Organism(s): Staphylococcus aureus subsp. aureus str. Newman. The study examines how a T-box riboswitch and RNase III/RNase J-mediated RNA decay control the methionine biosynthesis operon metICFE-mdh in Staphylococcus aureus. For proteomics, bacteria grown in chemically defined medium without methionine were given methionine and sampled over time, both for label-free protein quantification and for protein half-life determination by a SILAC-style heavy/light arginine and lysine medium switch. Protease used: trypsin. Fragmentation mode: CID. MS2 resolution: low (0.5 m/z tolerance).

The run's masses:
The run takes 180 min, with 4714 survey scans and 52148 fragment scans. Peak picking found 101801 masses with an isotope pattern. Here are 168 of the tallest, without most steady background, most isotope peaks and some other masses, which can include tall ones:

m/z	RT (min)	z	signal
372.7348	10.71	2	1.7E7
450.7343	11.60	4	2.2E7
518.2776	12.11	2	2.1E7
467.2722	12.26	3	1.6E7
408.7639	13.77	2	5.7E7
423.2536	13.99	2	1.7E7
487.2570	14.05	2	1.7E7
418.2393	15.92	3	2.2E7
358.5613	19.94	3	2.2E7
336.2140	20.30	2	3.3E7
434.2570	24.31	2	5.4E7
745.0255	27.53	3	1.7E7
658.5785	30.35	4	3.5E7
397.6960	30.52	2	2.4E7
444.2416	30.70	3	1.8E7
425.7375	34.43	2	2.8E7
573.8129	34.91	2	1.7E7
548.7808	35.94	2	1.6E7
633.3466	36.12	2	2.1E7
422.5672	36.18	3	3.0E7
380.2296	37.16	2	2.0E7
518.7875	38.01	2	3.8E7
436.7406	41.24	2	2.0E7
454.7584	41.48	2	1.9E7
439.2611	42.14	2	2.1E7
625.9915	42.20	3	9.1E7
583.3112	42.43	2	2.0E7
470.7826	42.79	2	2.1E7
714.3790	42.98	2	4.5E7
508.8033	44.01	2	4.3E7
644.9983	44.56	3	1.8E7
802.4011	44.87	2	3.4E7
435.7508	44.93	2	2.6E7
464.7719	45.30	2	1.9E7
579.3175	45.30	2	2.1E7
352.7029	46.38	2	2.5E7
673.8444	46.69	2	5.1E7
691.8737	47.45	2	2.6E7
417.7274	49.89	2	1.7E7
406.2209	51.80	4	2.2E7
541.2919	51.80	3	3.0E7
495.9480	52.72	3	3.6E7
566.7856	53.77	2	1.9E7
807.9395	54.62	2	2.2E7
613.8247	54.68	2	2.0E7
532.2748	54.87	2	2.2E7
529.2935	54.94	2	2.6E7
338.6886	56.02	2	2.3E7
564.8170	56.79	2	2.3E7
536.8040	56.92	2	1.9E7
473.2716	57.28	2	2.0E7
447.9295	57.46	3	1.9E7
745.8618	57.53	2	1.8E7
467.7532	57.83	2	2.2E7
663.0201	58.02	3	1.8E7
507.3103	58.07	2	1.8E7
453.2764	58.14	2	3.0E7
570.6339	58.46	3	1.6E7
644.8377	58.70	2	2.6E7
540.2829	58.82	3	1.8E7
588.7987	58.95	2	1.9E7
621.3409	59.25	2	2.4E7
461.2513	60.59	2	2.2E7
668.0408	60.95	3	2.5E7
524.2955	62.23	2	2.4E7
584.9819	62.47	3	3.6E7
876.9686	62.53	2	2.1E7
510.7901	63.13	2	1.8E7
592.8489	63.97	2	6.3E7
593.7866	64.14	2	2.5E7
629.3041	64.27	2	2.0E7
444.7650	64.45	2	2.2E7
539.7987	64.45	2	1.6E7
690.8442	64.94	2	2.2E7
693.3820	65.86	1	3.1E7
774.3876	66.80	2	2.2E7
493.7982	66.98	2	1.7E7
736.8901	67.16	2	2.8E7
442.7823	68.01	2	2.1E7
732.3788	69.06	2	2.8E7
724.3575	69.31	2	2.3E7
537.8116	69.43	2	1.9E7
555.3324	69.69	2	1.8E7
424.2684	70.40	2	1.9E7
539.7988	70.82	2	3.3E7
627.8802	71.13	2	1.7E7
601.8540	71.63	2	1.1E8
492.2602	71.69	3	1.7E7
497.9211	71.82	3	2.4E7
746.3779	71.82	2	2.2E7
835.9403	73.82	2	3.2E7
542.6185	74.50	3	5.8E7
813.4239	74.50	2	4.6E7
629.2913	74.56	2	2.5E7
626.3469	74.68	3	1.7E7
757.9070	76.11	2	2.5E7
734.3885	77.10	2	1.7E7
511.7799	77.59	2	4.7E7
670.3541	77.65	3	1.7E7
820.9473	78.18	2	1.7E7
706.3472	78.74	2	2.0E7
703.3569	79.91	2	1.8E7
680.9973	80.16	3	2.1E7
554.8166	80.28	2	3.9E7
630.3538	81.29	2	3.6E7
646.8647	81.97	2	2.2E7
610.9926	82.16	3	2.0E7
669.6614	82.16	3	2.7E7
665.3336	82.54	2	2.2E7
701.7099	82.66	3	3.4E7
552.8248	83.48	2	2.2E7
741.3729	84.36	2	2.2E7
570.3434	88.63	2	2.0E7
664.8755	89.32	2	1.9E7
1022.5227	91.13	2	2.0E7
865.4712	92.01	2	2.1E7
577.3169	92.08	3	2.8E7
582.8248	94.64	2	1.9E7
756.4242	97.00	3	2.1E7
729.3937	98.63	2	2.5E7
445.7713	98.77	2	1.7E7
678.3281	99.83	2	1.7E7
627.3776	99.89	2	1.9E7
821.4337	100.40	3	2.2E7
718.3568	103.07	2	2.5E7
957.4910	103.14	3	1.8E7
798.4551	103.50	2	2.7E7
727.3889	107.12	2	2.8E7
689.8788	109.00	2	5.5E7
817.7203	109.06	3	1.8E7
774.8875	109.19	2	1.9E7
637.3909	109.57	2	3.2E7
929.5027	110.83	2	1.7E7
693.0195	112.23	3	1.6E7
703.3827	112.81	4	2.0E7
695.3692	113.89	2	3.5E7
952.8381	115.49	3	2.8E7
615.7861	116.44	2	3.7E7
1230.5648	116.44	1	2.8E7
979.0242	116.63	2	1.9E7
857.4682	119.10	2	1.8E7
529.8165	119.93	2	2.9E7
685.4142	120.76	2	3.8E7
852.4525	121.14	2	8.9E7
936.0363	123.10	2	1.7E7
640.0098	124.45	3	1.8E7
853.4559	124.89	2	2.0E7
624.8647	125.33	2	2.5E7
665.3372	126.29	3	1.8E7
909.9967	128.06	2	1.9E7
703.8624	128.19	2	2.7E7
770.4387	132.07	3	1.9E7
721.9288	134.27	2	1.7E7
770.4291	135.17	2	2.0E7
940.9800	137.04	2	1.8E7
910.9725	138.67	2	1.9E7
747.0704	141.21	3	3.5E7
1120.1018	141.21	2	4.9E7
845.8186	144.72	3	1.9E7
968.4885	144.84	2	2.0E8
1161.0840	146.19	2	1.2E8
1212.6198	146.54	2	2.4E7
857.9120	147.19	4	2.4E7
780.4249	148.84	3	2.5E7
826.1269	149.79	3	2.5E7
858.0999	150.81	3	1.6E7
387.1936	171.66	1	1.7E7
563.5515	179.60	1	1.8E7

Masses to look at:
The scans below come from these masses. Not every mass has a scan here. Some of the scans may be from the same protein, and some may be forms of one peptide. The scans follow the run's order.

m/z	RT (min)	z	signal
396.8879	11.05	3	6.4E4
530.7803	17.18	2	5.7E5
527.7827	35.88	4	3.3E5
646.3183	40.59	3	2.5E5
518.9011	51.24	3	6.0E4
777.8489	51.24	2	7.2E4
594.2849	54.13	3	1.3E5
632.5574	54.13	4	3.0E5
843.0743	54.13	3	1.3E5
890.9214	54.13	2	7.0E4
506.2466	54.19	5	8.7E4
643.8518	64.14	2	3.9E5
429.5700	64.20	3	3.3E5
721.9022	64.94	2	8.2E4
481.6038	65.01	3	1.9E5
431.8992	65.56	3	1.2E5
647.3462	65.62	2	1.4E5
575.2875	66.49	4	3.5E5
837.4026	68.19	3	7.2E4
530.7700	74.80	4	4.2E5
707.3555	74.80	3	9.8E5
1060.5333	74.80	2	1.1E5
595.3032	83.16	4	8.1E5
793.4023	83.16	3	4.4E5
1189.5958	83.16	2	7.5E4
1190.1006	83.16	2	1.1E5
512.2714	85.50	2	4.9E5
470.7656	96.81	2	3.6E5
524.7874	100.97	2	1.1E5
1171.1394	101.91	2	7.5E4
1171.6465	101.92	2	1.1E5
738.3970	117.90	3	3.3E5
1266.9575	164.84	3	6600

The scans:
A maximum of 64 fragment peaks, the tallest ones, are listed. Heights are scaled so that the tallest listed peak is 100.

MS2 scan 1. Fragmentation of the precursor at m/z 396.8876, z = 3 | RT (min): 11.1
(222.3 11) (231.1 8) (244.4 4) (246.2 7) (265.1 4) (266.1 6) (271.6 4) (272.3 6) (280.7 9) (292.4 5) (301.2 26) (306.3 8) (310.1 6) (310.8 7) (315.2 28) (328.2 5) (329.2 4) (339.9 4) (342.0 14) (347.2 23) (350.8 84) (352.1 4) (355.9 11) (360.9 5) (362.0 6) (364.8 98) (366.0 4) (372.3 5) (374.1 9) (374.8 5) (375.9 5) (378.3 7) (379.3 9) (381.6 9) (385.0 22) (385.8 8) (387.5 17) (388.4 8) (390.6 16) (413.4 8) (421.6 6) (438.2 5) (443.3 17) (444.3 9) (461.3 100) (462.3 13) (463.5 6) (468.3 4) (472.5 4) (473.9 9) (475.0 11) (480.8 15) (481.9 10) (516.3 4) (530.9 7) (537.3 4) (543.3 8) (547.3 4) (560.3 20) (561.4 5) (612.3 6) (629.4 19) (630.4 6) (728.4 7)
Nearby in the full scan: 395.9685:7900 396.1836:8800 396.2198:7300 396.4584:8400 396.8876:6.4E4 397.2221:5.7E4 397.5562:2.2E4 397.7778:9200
Labelled peaks: y2 246.2, y3 347.2, y4 461.3, y5 560.3, y5++ 280.7, y9++ 530.9, b2 266.1, b4 516.3, b5 629.4, b6 728.4, b6++ 364.8, y4-H2O 443.3, b5-H2O++ 306.3, b6-H2O++ 355.9, b5++ or b8+++ 315.2, y5 M+1 561.4, b5 M+1 630.4
Best candidate: KHSYLVNTAR [0.99]

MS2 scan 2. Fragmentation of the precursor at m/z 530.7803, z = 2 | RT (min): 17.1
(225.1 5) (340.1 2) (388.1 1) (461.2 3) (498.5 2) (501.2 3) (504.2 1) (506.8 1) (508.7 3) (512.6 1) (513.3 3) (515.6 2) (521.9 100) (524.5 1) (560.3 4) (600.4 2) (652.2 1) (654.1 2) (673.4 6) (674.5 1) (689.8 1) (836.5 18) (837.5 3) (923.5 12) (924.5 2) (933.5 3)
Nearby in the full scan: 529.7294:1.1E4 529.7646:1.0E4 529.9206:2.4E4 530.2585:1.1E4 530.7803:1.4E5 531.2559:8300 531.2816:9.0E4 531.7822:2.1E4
Compared with scan 1, this peptide measures about 128.09 Da lighter. Shared peaks include scan 1's y4 and y5. Moved by the same mass: scan 1's b4 to 388.1 (b3 here), b5 to 501.2 (b4 here).
Labelled peaks: y4 461.2, y5 560.3, y6 673.4, y7 836.5, y8 923.5, b2 225.1, b3 388.1, b4 501.2, precursor-H2O++ 521.9, y6 M+1 674.5, y7 M+1 837.5, y8 M+1 924.5
Best candidate: HSYLVNTAR [0.99]

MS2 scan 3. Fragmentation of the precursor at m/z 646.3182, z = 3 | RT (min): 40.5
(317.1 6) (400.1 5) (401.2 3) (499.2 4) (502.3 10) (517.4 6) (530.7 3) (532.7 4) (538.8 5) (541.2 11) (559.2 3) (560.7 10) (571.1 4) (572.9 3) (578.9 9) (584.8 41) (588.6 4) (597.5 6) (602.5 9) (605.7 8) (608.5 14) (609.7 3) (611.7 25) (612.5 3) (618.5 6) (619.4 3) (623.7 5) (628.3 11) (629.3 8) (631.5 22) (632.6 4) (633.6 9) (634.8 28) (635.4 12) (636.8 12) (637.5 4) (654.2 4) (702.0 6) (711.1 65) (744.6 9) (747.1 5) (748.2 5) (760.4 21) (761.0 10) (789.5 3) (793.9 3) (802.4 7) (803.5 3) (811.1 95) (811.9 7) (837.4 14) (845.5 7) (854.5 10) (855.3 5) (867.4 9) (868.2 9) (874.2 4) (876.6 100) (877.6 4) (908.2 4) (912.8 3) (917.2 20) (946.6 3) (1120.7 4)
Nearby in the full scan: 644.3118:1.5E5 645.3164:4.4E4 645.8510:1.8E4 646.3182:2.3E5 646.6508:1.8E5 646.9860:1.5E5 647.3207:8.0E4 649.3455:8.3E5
Labelled peaks: y4 502.3, y5 631.5, y6 744.6, y7 845.5, y10 1120.7, y12++ 711.1, y13++ 760.4, y14++ 811.1, y14+++ 541.2, y15++ 876.6, y15+++ 584.8, y16+++ 608.5, b3 317.1, b11++ 597.5, y11-H2O++ 633.6, b5-H2O 499.2, y5 M+1 632.6
Best candidate: NAMTVHYSGMTLEAQKR [0.99]

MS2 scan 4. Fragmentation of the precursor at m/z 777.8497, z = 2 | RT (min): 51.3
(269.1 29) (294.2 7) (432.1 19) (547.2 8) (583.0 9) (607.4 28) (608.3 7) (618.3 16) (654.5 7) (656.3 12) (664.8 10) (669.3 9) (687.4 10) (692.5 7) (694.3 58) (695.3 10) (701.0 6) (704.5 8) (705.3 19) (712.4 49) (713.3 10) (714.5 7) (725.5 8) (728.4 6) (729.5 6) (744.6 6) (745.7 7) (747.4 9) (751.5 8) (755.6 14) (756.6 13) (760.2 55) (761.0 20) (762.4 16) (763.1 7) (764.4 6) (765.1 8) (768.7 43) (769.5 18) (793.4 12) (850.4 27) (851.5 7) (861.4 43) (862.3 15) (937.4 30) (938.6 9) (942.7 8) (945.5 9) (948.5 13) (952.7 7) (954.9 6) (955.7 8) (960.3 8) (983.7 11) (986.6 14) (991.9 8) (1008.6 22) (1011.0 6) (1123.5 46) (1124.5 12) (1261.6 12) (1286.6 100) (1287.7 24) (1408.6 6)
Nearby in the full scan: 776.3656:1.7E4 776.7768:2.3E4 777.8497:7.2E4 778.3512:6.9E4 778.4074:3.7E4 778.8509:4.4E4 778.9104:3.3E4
Labelled peaks: y2 294.2, y5 607.4, y6 694.3, y7 793.4, y8 850.4, y9 937.4, y10 1008.6, y11 1123.5, y12 1286.6, y13++ 712.4, b2 269.1, b3 432.1, b4 547.2, b5 618.3, b6 705.3, b7 762.4, b8 861.4, b9 948.5, b12 1261.6, b13 1408.6, b6-H2O 687.4, precursor-H2O++ 768.7, y5 M+1 608.3, y6 M+1 695.3, y8 M+1 851.5, b8 M+1 862.3, y9 M+1 938.6, y11 M+1 1124.5, y12 M+1 1287.7
Best candidate: MHYDASGVSPSEFK [0.99]

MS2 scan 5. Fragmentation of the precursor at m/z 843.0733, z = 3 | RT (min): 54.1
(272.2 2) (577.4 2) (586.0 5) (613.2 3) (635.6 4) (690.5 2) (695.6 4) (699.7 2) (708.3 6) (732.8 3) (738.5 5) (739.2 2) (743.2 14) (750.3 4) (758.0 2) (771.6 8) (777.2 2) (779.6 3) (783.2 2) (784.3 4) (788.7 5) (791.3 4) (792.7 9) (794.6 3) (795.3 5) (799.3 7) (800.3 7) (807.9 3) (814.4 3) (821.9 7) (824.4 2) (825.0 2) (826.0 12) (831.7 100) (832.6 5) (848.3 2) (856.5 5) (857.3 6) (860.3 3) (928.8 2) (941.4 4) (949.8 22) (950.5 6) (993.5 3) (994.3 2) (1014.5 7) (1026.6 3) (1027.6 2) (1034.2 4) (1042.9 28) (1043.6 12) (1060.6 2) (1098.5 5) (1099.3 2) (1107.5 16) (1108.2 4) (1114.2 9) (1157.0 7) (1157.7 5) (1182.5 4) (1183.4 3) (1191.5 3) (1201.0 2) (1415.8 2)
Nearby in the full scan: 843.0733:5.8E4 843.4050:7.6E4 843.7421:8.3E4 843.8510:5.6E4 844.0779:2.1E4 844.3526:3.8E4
Labelled peaks: y6 791.3, y10++ 586.0, y11++ 635.6, y13++ 743.2, y15++ 856.5, y16++ 949.8, y18++ 1042.9, b9 1043.6, b6-NH3 613.2
Best candidate: QSVEGEWNLSQVGNHAHELQHK [0.99]

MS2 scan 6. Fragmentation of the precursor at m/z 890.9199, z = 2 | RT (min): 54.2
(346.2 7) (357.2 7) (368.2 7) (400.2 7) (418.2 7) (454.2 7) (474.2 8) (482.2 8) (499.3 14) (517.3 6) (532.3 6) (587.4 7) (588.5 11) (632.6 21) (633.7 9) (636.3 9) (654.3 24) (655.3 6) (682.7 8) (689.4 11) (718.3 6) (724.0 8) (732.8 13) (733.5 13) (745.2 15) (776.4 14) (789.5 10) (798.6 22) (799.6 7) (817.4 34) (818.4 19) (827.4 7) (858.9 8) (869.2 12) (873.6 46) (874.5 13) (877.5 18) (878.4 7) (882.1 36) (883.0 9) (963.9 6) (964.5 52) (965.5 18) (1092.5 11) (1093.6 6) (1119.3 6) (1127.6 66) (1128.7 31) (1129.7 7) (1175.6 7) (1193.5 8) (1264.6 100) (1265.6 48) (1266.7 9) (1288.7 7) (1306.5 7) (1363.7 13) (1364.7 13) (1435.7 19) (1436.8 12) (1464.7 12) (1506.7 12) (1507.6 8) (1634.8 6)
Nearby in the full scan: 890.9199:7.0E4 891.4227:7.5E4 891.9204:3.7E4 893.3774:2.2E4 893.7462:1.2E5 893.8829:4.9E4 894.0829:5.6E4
Relative to scan 3, this peptide measures about 156.11 Da lighter. Moved by the same mass, divided by the ion's charge: scan 3's y4 to 346.2 (y3 here), y6 to 588.5 (y5 here), y7 to 689.4 (y6 here), y10 to 964.5 (y9 here), y14++ to 732.8 (y13++ here).
Labelled peaks: y3 346.2, y5 588.5, y6 689.4, y8 877.5, y9 964.5, y10 1127.6, y11 1264.6, y12 1363.7, y13 1464.7, y13++ 732.8, y14++ 798.6, b4 418.2, b5 517.3, b6 654.3, b7 817.4, b10 1092.5, b11 1193.5, b12 1306.5, b13 1435.7, b13++ 718.3, b14 1506.7, b15 1634.8, y13-H2O++ 724.0, b4-H2O 400.2, b5-H2O 499.3, b6-H2O 636.3, b11-H2O 1175.6, b12-H2O 1288.7, y14-H2O++ or a7 789.5, precursor-H2O++ 882.1, b6 M+1 655.3, b7 M+1 818.4, y8 M+1 878.4, y9 M+1 965.5, b10 M+1 1093.6, y10 M+1 1128.7, y11 M+1 1265.6, y12 M+1 1364.7, b13 M+1 1436.8, b14 M+1 1507.6
Best candidate: NAMTVHYSGMTLEAQK [0.99]

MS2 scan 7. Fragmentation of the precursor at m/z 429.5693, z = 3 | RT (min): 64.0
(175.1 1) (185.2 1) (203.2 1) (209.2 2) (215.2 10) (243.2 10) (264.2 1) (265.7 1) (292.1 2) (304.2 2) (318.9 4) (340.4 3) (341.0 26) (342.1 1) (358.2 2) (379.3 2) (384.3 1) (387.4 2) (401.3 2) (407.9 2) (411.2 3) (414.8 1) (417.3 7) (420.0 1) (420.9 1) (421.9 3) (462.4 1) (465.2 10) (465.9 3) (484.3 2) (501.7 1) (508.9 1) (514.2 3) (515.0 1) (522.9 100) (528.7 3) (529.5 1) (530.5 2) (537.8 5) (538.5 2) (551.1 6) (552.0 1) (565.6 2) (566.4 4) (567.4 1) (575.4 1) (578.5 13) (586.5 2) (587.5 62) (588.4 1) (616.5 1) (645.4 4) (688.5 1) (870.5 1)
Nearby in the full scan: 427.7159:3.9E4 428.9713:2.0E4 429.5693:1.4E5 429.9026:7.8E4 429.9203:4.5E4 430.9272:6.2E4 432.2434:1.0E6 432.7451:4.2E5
Labelled peaks: y2 304.2, y3 417.3, y4 530.5, y5 645.4, y6++ 387.4, y8++ 465.2, y9++ 522.9, y10++ 587.5, b2 243.2, b5 514.2, y10-H2O++ 578.5, a2 215.2
Best candidate: IEDGVKDILER [0.99]

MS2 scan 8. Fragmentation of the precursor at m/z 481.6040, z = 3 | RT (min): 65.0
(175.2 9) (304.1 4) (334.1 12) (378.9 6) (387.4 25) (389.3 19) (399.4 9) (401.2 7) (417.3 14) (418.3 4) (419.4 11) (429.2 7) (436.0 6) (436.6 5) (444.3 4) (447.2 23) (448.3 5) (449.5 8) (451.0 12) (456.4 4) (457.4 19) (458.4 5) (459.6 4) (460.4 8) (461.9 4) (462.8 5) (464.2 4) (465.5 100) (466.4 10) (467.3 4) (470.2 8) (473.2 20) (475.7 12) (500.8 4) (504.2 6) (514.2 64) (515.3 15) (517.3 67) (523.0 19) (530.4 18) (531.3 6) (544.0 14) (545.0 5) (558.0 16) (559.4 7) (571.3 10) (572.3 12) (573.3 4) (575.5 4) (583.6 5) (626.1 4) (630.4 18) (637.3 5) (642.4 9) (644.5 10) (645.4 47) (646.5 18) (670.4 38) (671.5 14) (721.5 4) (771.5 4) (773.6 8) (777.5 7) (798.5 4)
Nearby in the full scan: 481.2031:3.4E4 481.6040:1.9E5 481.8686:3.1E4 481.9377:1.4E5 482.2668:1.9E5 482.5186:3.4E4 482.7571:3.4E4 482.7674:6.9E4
Compared with scan 7, this peptide measures about 156.10 Da heavier. The peaks in common include scan 7's y2, y3, y4, y5, y6++, y8++ and y9++. Moved by the same mass: scan 7's b5 to 670.4 (b6 here).
Labelled peaks: y1 175.2, y2 304.1, y3 417.3, y4 530.4, y5 645.4, y6 773.6, y6++ 387.4, y8++ 465.5, y9++ 523.0, b5 571.3, b6 670.4, b7 798.5, b8++ 457.4, b3 or y3-H2O 399.4, b4 or b9++ 514.2, precursor-H2O+++ 475.7, y3 M+1 418.3, y4 M+1 531.3, y5 M+1 646.5, b6 M+1 671.5
Best candidate: RIEDGVKDILER [0.99]

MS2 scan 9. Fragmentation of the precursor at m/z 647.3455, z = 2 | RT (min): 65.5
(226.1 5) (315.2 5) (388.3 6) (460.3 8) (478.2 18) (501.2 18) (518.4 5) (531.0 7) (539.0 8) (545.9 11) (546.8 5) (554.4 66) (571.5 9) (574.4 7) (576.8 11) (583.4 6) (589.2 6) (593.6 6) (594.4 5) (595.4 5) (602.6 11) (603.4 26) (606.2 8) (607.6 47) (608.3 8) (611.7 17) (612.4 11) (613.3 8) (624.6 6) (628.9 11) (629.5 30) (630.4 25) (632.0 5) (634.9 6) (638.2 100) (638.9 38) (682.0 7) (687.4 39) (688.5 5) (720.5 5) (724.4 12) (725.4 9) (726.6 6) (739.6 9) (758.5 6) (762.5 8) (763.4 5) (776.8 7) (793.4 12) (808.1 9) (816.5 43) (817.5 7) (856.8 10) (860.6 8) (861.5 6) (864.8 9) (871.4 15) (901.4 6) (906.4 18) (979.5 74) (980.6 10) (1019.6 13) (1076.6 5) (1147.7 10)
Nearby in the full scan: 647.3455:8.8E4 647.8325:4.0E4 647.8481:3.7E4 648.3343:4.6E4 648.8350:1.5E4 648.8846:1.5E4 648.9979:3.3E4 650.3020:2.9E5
Labelled peaks: y3 388.3, y4 501.2, y5 687.4, y6 816.5, y7 979.5, y8++ 554.4, b3 315.2, b4 478.2, b6 793.4, b7 906.4, b8 1019.6, b9 1147.7, b4-H2O 460.3, b5-H2O 589.2, precursor-H2O++ 638.2, y5 M+1 688.5, y6 M+1 817.5, y7 M+1 980.6
Best candidate: ADKYEWLLQK [0.99]

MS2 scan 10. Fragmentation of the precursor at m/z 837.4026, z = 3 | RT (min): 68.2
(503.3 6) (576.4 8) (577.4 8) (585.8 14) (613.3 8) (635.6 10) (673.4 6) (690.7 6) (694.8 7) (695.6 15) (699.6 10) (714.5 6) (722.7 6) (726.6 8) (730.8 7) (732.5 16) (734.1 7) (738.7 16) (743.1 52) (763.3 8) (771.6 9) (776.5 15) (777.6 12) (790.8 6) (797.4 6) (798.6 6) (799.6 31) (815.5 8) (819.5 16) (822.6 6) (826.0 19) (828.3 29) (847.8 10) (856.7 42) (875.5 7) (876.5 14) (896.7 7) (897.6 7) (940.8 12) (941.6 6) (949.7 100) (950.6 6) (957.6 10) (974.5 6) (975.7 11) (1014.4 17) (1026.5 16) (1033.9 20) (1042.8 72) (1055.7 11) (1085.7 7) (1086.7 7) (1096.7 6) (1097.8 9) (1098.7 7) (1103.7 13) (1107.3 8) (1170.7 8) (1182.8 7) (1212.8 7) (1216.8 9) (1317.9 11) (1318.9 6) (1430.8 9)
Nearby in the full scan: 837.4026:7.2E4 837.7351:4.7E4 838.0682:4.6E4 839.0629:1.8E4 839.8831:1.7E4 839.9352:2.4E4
Relative to scan 5, this peptide measures about 17.01 Da lighter. The peaks in common include scan 5's y10++, y11++, y13++, y15++, y16++ and y18++. Shifted by that mass: that scan's b9 to 1026.5.
Labelled peaks: y10 1170.7, y10++ 585.8, y11++ 635.6, y13++ 743.1, y14++ 799.6, y15++ 856.7, y16++ 949.7, y17++ 1014.4, y18++ 1042.8, y18+++ 695.6, y19++ 1107.3, y19+++ 738.7, y20+++ 771.6, b6 613.3, b9 1026.5, b21++ 1182.8, y12++ or b13++ 699.6
Best candidate: [Gln->pyro-Glu]-QSVEGEWNLSQVGNHAHELQHK [0.90]

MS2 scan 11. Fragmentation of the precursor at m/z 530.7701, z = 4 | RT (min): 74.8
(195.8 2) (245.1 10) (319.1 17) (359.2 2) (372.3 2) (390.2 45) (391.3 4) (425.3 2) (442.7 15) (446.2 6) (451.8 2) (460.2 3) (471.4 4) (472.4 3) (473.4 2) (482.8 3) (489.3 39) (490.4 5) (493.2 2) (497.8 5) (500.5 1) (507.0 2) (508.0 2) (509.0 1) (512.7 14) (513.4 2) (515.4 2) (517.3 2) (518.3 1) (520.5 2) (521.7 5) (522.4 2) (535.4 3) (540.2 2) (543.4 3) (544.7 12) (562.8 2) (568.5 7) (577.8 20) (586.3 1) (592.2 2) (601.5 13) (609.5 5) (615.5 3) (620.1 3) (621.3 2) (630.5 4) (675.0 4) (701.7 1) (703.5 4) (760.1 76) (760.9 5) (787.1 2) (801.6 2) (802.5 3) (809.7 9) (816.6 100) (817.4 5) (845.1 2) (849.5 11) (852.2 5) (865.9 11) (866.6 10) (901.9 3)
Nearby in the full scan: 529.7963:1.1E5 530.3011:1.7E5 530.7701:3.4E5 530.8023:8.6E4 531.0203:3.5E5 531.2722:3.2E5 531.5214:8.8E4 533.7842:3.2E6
Labelled peaks: y3 319.1, y4 390.2, y5 489.3, y5++ 245.1, y12++ 675.0, b7++ 460.2, b11++ 703.5, b12++ 760.1, b13++ 816.6, b13+++ 544.7, b14++ 865.9, b14+++ 577.8, y4-H2O 372.3, y11++ or b15+++ 601.5, y4 M+1 391.3, y5 M+1 490.4
Best candidate: FFNHEPFQDKDIIVASGR [0.99]

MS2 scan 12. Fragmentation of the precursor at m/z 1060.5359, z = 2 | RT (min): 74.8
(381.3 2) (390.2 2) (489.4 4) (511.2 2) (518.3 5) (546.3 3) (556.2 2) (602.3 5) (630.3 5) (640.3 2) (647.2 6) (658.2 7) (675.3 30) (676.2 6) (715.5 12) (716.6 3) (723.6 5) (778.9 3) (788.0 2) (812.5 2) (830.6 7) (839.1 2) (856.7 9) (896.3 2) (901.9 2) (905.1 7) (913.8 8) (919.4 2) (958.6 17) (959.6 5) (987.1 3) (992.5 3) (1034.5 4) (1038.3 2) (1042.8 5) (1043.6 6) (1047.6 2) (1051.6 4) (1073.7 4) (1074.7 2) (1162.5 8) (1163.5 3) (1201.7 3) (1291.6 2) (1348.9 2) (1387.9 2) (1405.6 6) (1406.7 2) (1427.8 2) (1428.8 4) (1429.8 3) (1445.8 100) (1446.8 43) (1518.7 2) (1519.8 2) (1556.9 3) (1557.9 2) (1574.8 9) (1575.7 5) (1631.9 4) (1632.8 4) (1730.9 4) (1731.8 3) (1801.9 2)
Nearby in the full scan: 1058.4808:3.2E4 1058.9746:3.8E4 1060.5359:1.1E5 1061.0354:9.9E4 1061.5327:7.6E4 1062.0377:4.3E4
Labelled peaks: y4 390.2, y5 489.4, y6 602.3, y7 715.5, y8 830.6, y9 958.6, y10 1073.7, y11 1201.7, y13 1445.8, y13++ 723.6, y14 1574.8, y14++ 788.0, y15++ 856.7, y16++ 913.8, y17++ 987.1, b4 546.3, b5 675.3, b7 919.4, b9 1162.5, b11 1405.6, b12 1518.7, b13 1631.9, b14 1730.9, b15 1801.9, y8-H2O 812.5, y13-H2O 1427.8, y13-NH3 1428.8, y14-H2O 1556.9, y14-H2O++ 778.9, b5-NH3 658.2, a3 381.3, a4 518.3, a5 647.2, precursor-H2O++ 1051.6, b5 M+1 676.2, y7 M+1 716.6, y9 M+1 959.6, y10 M+1 1074.7, b9 M+1 1163.5, b11 M+1 1406.7, y13-NH3 M+1 1429.8, y13 M+1 1446.8, b12 M+1 1519.8, y14 M+1 1575.7, b13 M+1 1632.8, b14 M+1 1731.8
Best candidate: FFNHEPFQDKDIIVASGR [0.99]

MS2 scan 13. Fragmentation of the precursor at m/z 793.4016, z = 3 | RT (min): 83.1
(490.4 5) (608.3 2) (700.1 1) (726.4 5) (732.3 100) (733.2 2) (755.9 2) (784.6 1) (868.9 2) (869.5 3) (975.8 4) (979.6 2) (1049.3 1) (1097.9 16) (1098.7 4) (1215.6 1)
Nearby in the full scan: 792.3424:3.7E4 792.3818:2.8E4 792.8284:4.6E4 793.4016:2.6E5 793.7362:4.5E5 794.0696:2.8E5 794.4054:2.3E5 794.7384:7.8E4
Labelled peaks: y8++ 490.4, y16++ 975.8, y18++ 1097.9, y18+++ 732.3
Best candidate: LAPFNVTLQHYDPINQQDHK [0.90]

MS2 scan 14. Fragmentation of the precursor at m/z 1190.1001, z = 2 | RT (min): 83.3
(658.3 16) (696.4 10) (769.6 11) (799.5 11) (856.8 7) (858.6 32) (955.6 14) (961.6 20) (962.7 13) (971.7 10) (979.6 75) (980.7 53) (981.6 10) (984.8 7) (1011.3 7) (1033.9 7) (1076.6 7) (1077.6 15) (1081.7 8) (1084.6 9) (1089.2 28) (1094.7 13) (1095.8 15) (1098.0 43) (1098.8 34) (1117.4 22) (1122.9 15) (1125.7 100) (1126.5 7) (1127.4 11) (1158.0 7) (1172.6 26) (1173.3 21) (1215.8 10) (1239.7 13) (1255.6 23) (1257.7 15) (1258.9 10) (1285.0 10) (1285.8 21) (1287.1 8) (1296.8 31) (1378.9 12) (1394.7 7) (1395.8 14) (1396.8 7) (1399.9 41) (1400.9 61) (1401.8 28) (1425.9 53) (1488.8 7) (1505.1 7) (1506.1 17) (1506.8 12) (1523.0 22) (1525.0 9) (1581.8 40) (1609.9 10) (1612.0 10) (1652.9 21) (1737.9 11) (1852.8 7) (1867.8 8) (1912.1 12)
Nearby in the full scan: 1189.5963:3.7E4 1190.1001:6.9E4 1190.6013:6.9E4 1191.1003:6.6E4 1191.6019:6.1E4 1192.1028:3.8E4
Labelled peaks: y6 769.6, y8 979.6, y9 1094.7, y10 1257.7, y11 1394.7, y12 1523.0, y18++ 1098.0, b8 856.8, b9 984.8, b11 1285.0, b12 1399.9, b14 1609.9, y8-H2O 961.6, y9-H2O 1076.6, y9-NH3 1077.6, y10-H2O 1239.7, y8-H2O M+1 962.7, y8 M+1 980.7
Best candidate: LAPFNVTLQHYDPINQQDHK as its M+1 isotope [0.85]

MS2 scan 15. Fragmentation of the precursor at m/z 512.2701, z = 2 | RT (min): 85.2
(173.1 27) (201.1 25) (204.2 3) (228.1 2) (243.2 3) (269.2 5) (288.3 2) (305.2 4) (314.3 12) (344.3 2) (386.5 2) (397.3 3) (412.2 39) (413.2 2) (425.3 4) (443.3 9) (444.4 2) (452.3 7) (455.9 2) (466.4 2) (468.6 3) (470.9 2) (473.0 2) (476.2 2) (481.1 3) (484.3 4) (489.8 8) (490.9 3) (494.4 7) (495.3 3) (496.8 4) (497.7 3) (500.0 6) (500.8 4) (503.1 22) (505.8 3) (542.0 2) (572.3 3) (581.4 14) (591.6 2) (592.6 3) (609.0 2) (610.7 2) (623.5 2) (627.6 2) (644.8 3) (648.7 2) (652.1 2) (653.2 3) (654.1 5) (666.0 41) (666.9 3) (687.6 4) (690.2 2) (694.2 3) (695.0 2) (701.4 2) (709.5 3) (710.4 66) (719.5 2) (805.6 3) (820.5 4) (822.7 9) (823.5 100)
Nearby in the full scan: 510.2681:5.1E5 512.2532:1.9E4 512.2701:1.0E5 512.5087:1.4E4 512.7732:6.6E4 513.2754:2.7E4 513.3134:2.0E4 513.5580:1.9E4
Labelled peaks: y2 204.2, y3 305.2, y4 452.3, y5 581.4, y6 710.4, y7 823.5, y7++ 412.2, b2 201.1, b3 314.3, b4 443.3, b5 572.3, b7 820.5, b4-H2O 425.3, a2 173.1, precursor-H2O++ 503.1, b4 M+1 444.4
Best candidate: SLIEQ[Deamidated]FTGK [0.99]

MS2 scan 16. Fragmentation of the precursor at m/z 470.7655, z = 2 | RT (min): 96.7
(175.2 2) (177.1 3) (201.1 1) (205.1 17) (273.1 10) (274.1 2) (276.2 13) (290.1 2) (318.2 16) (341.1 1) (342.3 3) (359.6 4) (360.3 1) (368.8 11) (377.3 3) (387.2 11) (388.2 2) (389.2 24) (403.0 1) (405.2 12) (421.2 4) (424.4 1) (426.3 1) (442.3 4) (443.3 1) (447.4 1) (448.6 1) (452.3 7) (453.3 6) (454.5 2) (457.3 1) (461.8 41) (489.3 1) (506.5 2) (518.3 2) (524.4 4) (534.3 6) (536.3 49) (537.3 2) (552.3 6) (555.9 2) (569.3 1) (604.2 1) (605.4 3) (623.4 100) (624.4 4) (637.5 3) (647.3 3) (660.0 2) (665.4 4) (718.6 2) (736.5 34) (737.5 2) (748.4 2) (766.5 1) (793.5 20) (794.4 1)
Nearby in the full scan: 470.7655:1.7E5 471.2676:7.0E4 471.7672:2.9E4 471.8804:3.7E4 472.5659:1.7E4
Labelled peaks: y1 175.2, y2 276.2, y3 389.2, y4 536.3, y5 623.4, y6 736.5, y6++ 368.8, y7 793.5, b2 205.1, b3 318.2, b4 405.2, b5 552.3, b6 665.4, y5-H2O 605.4, b4-H2O 387.2, b5-H2O 534.3, b6-H2O 647.3, b7-H2O 748.4, a2 177.1, a4 377.3, a5 524.4, a6 637.5, precursor-H2O++ 461.8, b4-H2O M+1 388.2, y4 M+1 537.3, y5 M+1 624.4, y6 M+1 737.5, y7 M+1 794.4
Best candidate: FGLSFLTR [0.99]

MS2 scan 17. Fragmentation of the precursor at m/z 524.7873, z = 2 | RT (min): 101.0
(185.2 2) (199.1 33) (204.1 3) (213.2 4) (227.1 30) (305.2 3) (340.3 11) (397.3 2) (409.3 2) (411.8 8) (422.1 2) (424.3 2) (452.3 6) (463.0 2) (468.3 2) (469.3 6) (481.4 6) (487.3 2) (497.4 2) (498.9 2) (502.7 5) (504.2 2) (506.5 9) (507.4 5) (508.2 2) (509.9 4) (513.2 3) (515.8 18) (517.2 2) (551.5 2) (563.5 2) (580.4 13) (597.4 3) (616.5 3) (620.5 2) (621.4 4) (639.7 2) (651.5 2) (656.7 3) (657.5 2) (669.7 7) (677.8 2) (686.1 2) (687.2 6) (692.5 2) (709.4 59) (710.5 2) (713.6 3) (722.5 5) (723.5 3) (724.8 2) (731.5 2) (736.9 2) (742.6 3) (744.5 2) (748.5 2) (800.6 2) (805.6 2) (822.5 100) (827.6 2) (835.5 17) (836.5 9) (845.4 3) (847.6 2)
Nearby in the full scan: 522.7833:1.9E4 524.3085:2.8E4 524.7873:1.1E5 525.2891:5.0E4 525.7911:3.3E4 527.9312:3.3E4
Compared with scan 15, this peptide measures about 25.03 Da heavier. Recurring here: scan 15's y2, y3, y4 and y7++. Shifted by that mass: scan 15's b5 to 597.4, b7 to 845.4.
Labelled peaks: y2 204.1, y3 305.2, y4 452.3, y5 580.4, y6 709.4, y7 822.5, y7++ 411.8, y8++ 468.3, b2 227.1, b3 340.3, b4 469.3, b5 597.4, b6 744.5, b7 845.4, b7-H2O 827.6, a2 199.1, precursor-H2O++ 515.8, y6 M+1 710.5
Best candidate: [Delta:H(2)C(2)]-SLIEQFTGK [0.70]

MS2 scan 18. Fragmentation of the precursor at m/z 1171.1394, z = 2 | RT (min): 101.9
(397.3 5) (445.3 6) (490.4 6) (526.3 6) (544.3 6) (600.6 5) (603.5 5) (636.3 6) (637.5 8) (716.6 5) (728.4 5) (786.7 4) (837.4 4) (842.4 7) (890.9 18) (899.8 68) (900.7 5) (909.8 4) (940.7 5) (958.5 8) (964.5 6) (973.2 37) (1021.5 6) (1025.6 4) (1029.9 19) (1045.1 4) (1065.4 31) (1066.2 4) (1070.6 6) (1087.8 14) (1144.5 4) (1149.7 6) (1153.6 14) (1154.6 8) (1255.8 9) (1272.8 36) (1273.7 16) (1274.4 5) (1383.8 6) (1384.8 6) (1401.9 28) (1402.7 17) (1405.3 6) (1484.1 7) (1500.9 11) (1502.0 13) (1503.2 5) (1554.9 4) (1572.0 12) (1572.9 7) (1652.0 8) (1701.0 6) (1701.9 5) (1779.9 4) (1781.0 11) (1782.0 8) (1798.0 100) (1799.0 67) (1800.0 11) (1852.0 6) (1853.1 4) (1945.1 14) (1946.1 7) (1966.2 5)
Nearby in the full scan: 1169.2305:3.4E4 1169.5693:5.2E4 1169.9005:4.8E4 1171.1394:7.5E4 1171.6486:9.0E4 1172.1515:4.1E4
Labelled peaks: y4 490.4, y5 603.5, y6 716.6, y8 958.5, y9 1087.8, y11 1272.8, y12 1401.9, y13 1500.9, y14 1572.0, y14++ 786.7, y15 1701.0, y16 1798.0, y16++ 899.8, y17 1945.1, y17++ 973.2, y18++ 1029.9, y19++ 1065.4, b4 397.3, b13 1383.8, b17 1852.0, b18 1966.2, y9-NH3 1070.6, y11-NH3 1255.8, y14-NH3 1554.9, y16-NH3 1781.0, b5-H2O 526.3, y11 M+1 1273.7, y12 M+1 1402.7, y13 M+1 1502.0, y14 M+1 1572.9, y15 M+1 1701.9, y16-NH3 M+1 1782.0, y16 M+1 1799.0, b17 M+1 1853.1, y17 M+1 1946.1
Best candidate: IVALFPEAVEGQENQLLNTKK [0.99]

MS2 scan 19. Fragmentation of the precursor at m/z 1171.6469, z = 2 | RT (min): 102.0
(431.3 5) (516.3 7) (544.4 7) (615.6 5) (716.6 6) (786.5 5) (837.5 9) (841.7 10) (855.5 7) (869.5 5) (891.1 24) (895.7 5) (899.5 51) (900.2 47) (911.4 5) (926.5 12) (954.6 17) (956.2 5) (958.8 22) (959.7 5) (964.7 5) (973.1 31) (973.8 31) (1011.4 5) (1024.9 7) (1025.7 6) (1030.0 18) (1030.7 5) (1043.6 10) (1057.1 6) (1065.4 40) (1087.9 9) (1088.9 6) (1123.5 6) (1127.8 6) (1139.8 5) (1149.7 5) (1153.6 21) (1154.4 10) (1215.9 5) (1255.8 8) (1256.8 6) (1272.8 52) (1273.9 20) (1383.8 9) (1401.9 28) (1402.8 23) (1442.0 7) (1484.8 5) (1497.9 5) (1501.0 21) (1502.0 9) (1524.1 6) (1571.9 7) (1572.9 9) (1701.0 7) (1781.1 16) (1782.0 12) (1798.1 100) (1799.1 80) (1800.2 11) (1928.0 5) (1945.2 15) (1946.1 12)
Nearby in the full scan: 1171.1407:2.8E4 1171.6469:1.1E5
Labelled peaks: y6 716.6, y8 958.8, y9 1087.9, y10 1215.9, y11 1272.8, y12 1401.9, y13 1501.0, y14 1571.9, y14++ 786.5, y15 1701.0, y16 1798.1, y16++ 899.5, y17 1945.2, y17++ 973.1, y18++ 1030.0, y19++ 1065.4, b5 544.4, b8 841.7, b13 1383.8, b14 1497.9, y11-NH3 1255.8, y16-NH3 1781.1, y8 M+1 959.7, y9 M+1 1088.9, y11-NH3 M+1 1256.8, y11 M+1 1273.9, y12 M+1 1402.8, y13 M+1 1502.0, y16-NH3 M+1 1782.0, y16 M+1 1799.1, y17 M+1 1946.1
Best candidate: IVALFPEAVEGQENQLLNTKK as its M+1 isotope [0.99]

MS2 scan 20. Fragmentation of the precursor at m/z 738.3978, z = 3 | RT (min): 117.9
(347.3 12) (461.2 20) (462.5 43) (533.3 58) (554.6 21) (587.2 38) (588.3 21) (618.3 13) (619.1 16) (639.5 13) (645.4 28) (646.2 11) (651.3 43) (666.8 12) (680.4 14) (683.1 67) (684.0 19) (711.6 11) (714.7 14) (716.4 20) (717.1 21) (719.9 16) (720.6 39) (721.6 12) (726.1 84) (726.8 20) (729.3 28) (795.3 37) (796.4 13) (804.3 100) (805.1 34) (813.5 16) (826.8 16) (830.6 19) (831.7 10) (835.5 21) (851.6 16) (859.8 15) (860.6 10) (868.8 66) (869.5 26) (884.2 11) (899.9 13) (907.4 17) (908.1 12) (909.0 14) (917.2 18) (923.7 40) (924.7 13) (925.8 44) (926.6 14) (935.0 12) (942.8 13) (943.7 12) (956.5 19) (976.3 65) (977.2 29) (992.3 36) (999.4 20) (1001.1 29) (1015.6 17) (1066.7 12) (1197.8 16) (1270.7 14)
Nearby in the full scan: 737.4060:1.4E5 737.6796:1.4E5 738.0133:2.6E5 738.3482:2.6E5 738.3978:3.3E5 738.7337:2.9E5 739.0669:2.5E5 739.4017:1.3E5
Compared with scan 18, the neutral mass is about 128.09 Da lighter. Shifted by that mass, divided by the ion's charge: that scan's y8 to 830.6 (y7 here), y16++ to 835.5 (y15++ here), y17++ to 909.0 (y16++ here), y19++ to 1001.1 (y18++ here).
Labelled peaks: y6 716.4, y7 830.6, y15++ 835.5, y16++ 909.0, y18++ 1001.1, b12-H2O++ 619.1, y7 M+1 831.7
Best candidate: IVALFPEAVEGQENQLLNTK [0.90]

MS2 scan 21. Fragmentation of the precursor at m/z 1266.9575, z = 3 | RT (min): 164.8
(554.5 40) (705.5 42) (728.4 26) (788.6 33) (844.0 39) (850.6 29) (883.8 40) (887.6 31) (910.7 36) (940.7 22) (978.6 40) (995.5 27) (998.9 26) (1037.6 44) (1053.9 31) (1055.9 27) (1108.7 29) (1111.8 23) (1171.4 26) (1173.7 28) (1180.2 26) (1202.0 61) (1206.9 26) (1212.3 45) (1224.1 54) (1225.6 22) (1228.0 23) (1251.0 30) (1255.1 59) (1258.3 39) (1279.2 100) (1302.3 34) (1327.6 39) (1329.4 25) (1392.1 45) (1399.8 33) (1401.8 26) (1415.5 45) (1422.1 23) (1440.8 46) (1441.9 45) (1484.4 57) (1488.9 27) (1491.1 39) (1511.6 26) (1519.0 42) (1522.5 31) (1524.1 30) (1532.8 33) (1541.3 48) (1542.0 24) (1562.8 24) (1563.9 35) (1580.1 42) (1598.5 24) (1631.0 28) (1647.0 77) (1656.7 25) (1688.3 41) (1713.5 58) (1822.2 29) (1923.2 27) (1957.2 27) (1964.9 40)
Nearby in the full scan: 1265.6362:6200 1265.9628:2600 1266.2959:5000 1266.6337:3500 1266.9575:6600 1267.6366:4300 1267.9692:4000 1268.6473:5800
Labelled peaks: no assignments
Best candidate: no confident match

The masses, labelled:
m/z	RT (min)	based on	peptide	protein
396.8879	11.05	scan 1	KHSYLVNTAR	Formate dehydrogenase (A0A0H3KDH5)
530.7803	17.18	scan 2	HSYLVNTAR	Formate dehydrogenase (A0A0H3KDH5)
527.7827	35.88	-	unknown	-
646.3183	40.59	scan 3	NAMTVHYSGMTLEAQKR	Formate dehydrogenase (A0A0H3KDH5)
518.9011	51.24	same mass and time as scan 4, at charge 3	MHYDASGVSPSEFK	5' nucleotidase family protein (A0A0H3K7Y8)
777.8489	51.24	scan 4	MHYDASGVSPSEFK	5' nucleotidase family protein (A0A0H3K7Y8)
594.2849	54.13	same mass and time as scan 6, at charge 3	NAMTVHYSGMTLEAQK	Formate dehydrogenase (A0A0H3KDH5)
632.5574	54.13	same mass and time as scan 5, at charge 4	QSVEGEWNLSQVGNHAHELQHK	Formate dehydrogenase (A0A0H3KDH5)
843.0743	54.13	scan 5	QSVEGEWNLSQVGNHAHELQHK	Formate dehydrogenase (A0A0H3KDH5)
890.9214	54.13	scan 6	NAMTVHYSGMTLEAQK	Formate dehydrogenase (A0A0H3KDH5)
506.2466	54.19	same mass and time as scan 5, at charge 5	QSVEGEWNLSQVGNHAHELQHK	Formate dehydrogenase (A0A0H3KDH5)
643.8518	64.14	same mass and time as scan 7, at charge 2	IEDGVKDILER	Formate dehydrogenase (A0A0H3KDH5)
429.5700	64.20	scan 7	IEDGVKDILER	Formate dehydrogenase (A0A0H3KDH5)
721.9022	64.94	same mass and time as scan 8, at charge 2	RIEDGVKDILER	Formate dehydrogenase (A0A0H3KDH5)
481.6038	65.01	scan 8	RIEDGVKDILER	Formate dehydrogenase (A0A0H3KDH5)
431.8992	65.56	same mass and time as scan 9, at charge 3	ADKYEWLLQK	Ribosomal RNA small subunit methyltransferase E (A0A0H3K8T5)
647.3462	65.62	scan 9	ADKYEWLLQK	Ribosomal RNA small subunit methyltransferase E (A0A0H3K8T5)
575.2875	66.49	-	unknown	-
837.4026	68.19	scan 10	[Gln->pyro-Glu]-QSVEGEWNLSQVGNHAHELQHK	Formate dehydrogenase (A0A0H3KDH5)
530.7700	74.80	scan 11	FFNHEPFQDKDIIVASGR	Formate dehydrogenase (A0A0H3KDH5)
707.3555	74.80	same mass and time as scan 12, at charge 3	FFNHEPFQDKDIIVASGR	Formate dehydrogenase (A0A0H3KDH5)
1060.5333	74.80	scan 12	FFNHEPFQDKDIIVASGR	Formate dehydrogenase (A0A0H3KDH5)
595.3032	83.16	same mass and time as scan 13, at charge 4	LAPFNVTLQHYDPINQQDHK	Formate dehydrogenase (A0A0H3KDH5)
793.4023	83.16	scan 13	LAPFNVTLQHYDPINQQDHK	Formate dehydrogenase (A0A0H3KDH5)
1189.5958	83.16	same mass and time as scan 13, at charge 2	LAPFNVTLQHYDPINQQDHK	Formate dehydrogenase (A0A0H3KDH5)
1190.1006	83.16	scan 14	LAPFNVTLQHYDPINQQDHK as its M+1 isotope	Formate dehydrogenase (A0A0H3KDH5)
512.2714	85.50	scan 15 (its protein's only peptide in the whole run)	SLIEQ[Deamidated]FTGK	psmA1 (rests on one peptide)
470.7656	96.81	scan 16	FGLSFLTR	5' nucleotidase family protein (A0A0H3K7Y8)
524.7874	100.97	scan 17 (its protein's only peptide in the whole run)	[Delta:H(2)C(2)]-SLIEQFTGK (uncertain)	psmA1, if the peptide is right (rests on one peptide)
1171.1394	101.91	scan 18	IVALFPEAVEGQENQLLNTKK	Formate dehydrogenase (A0A0H3KDH5)
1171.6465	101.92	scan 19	IVALFPEAVEGQENQLLNTKK as its M+1 isotope	Formate dehydrogenase (A0A0H3KDH5)
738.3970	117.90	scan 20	IVALFPEAVEGQENQLLNTK	Formate dehydrogenase (A0A0H3KDH5)
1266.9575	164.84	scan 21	unknown	-

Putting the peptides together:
- Scans 1, 2, 3, 5, 6, 7, 8, 10, 11, 12, 13, 14, 18, 19 and 20: 11 peptides of Formate dehydrogenase (NWMN_0121, A0A0H3KDH5). These scans cover residues 3-23, 136-157, 175-194, 235-244 and 287-332 of its 341 residues.
- Scans 4 and 16: 2 peptides of 5' nucleotidase family protein (NWMN_0894, A0A0H3K7Y8). These scans cover residues 84-105 of its 504 residues.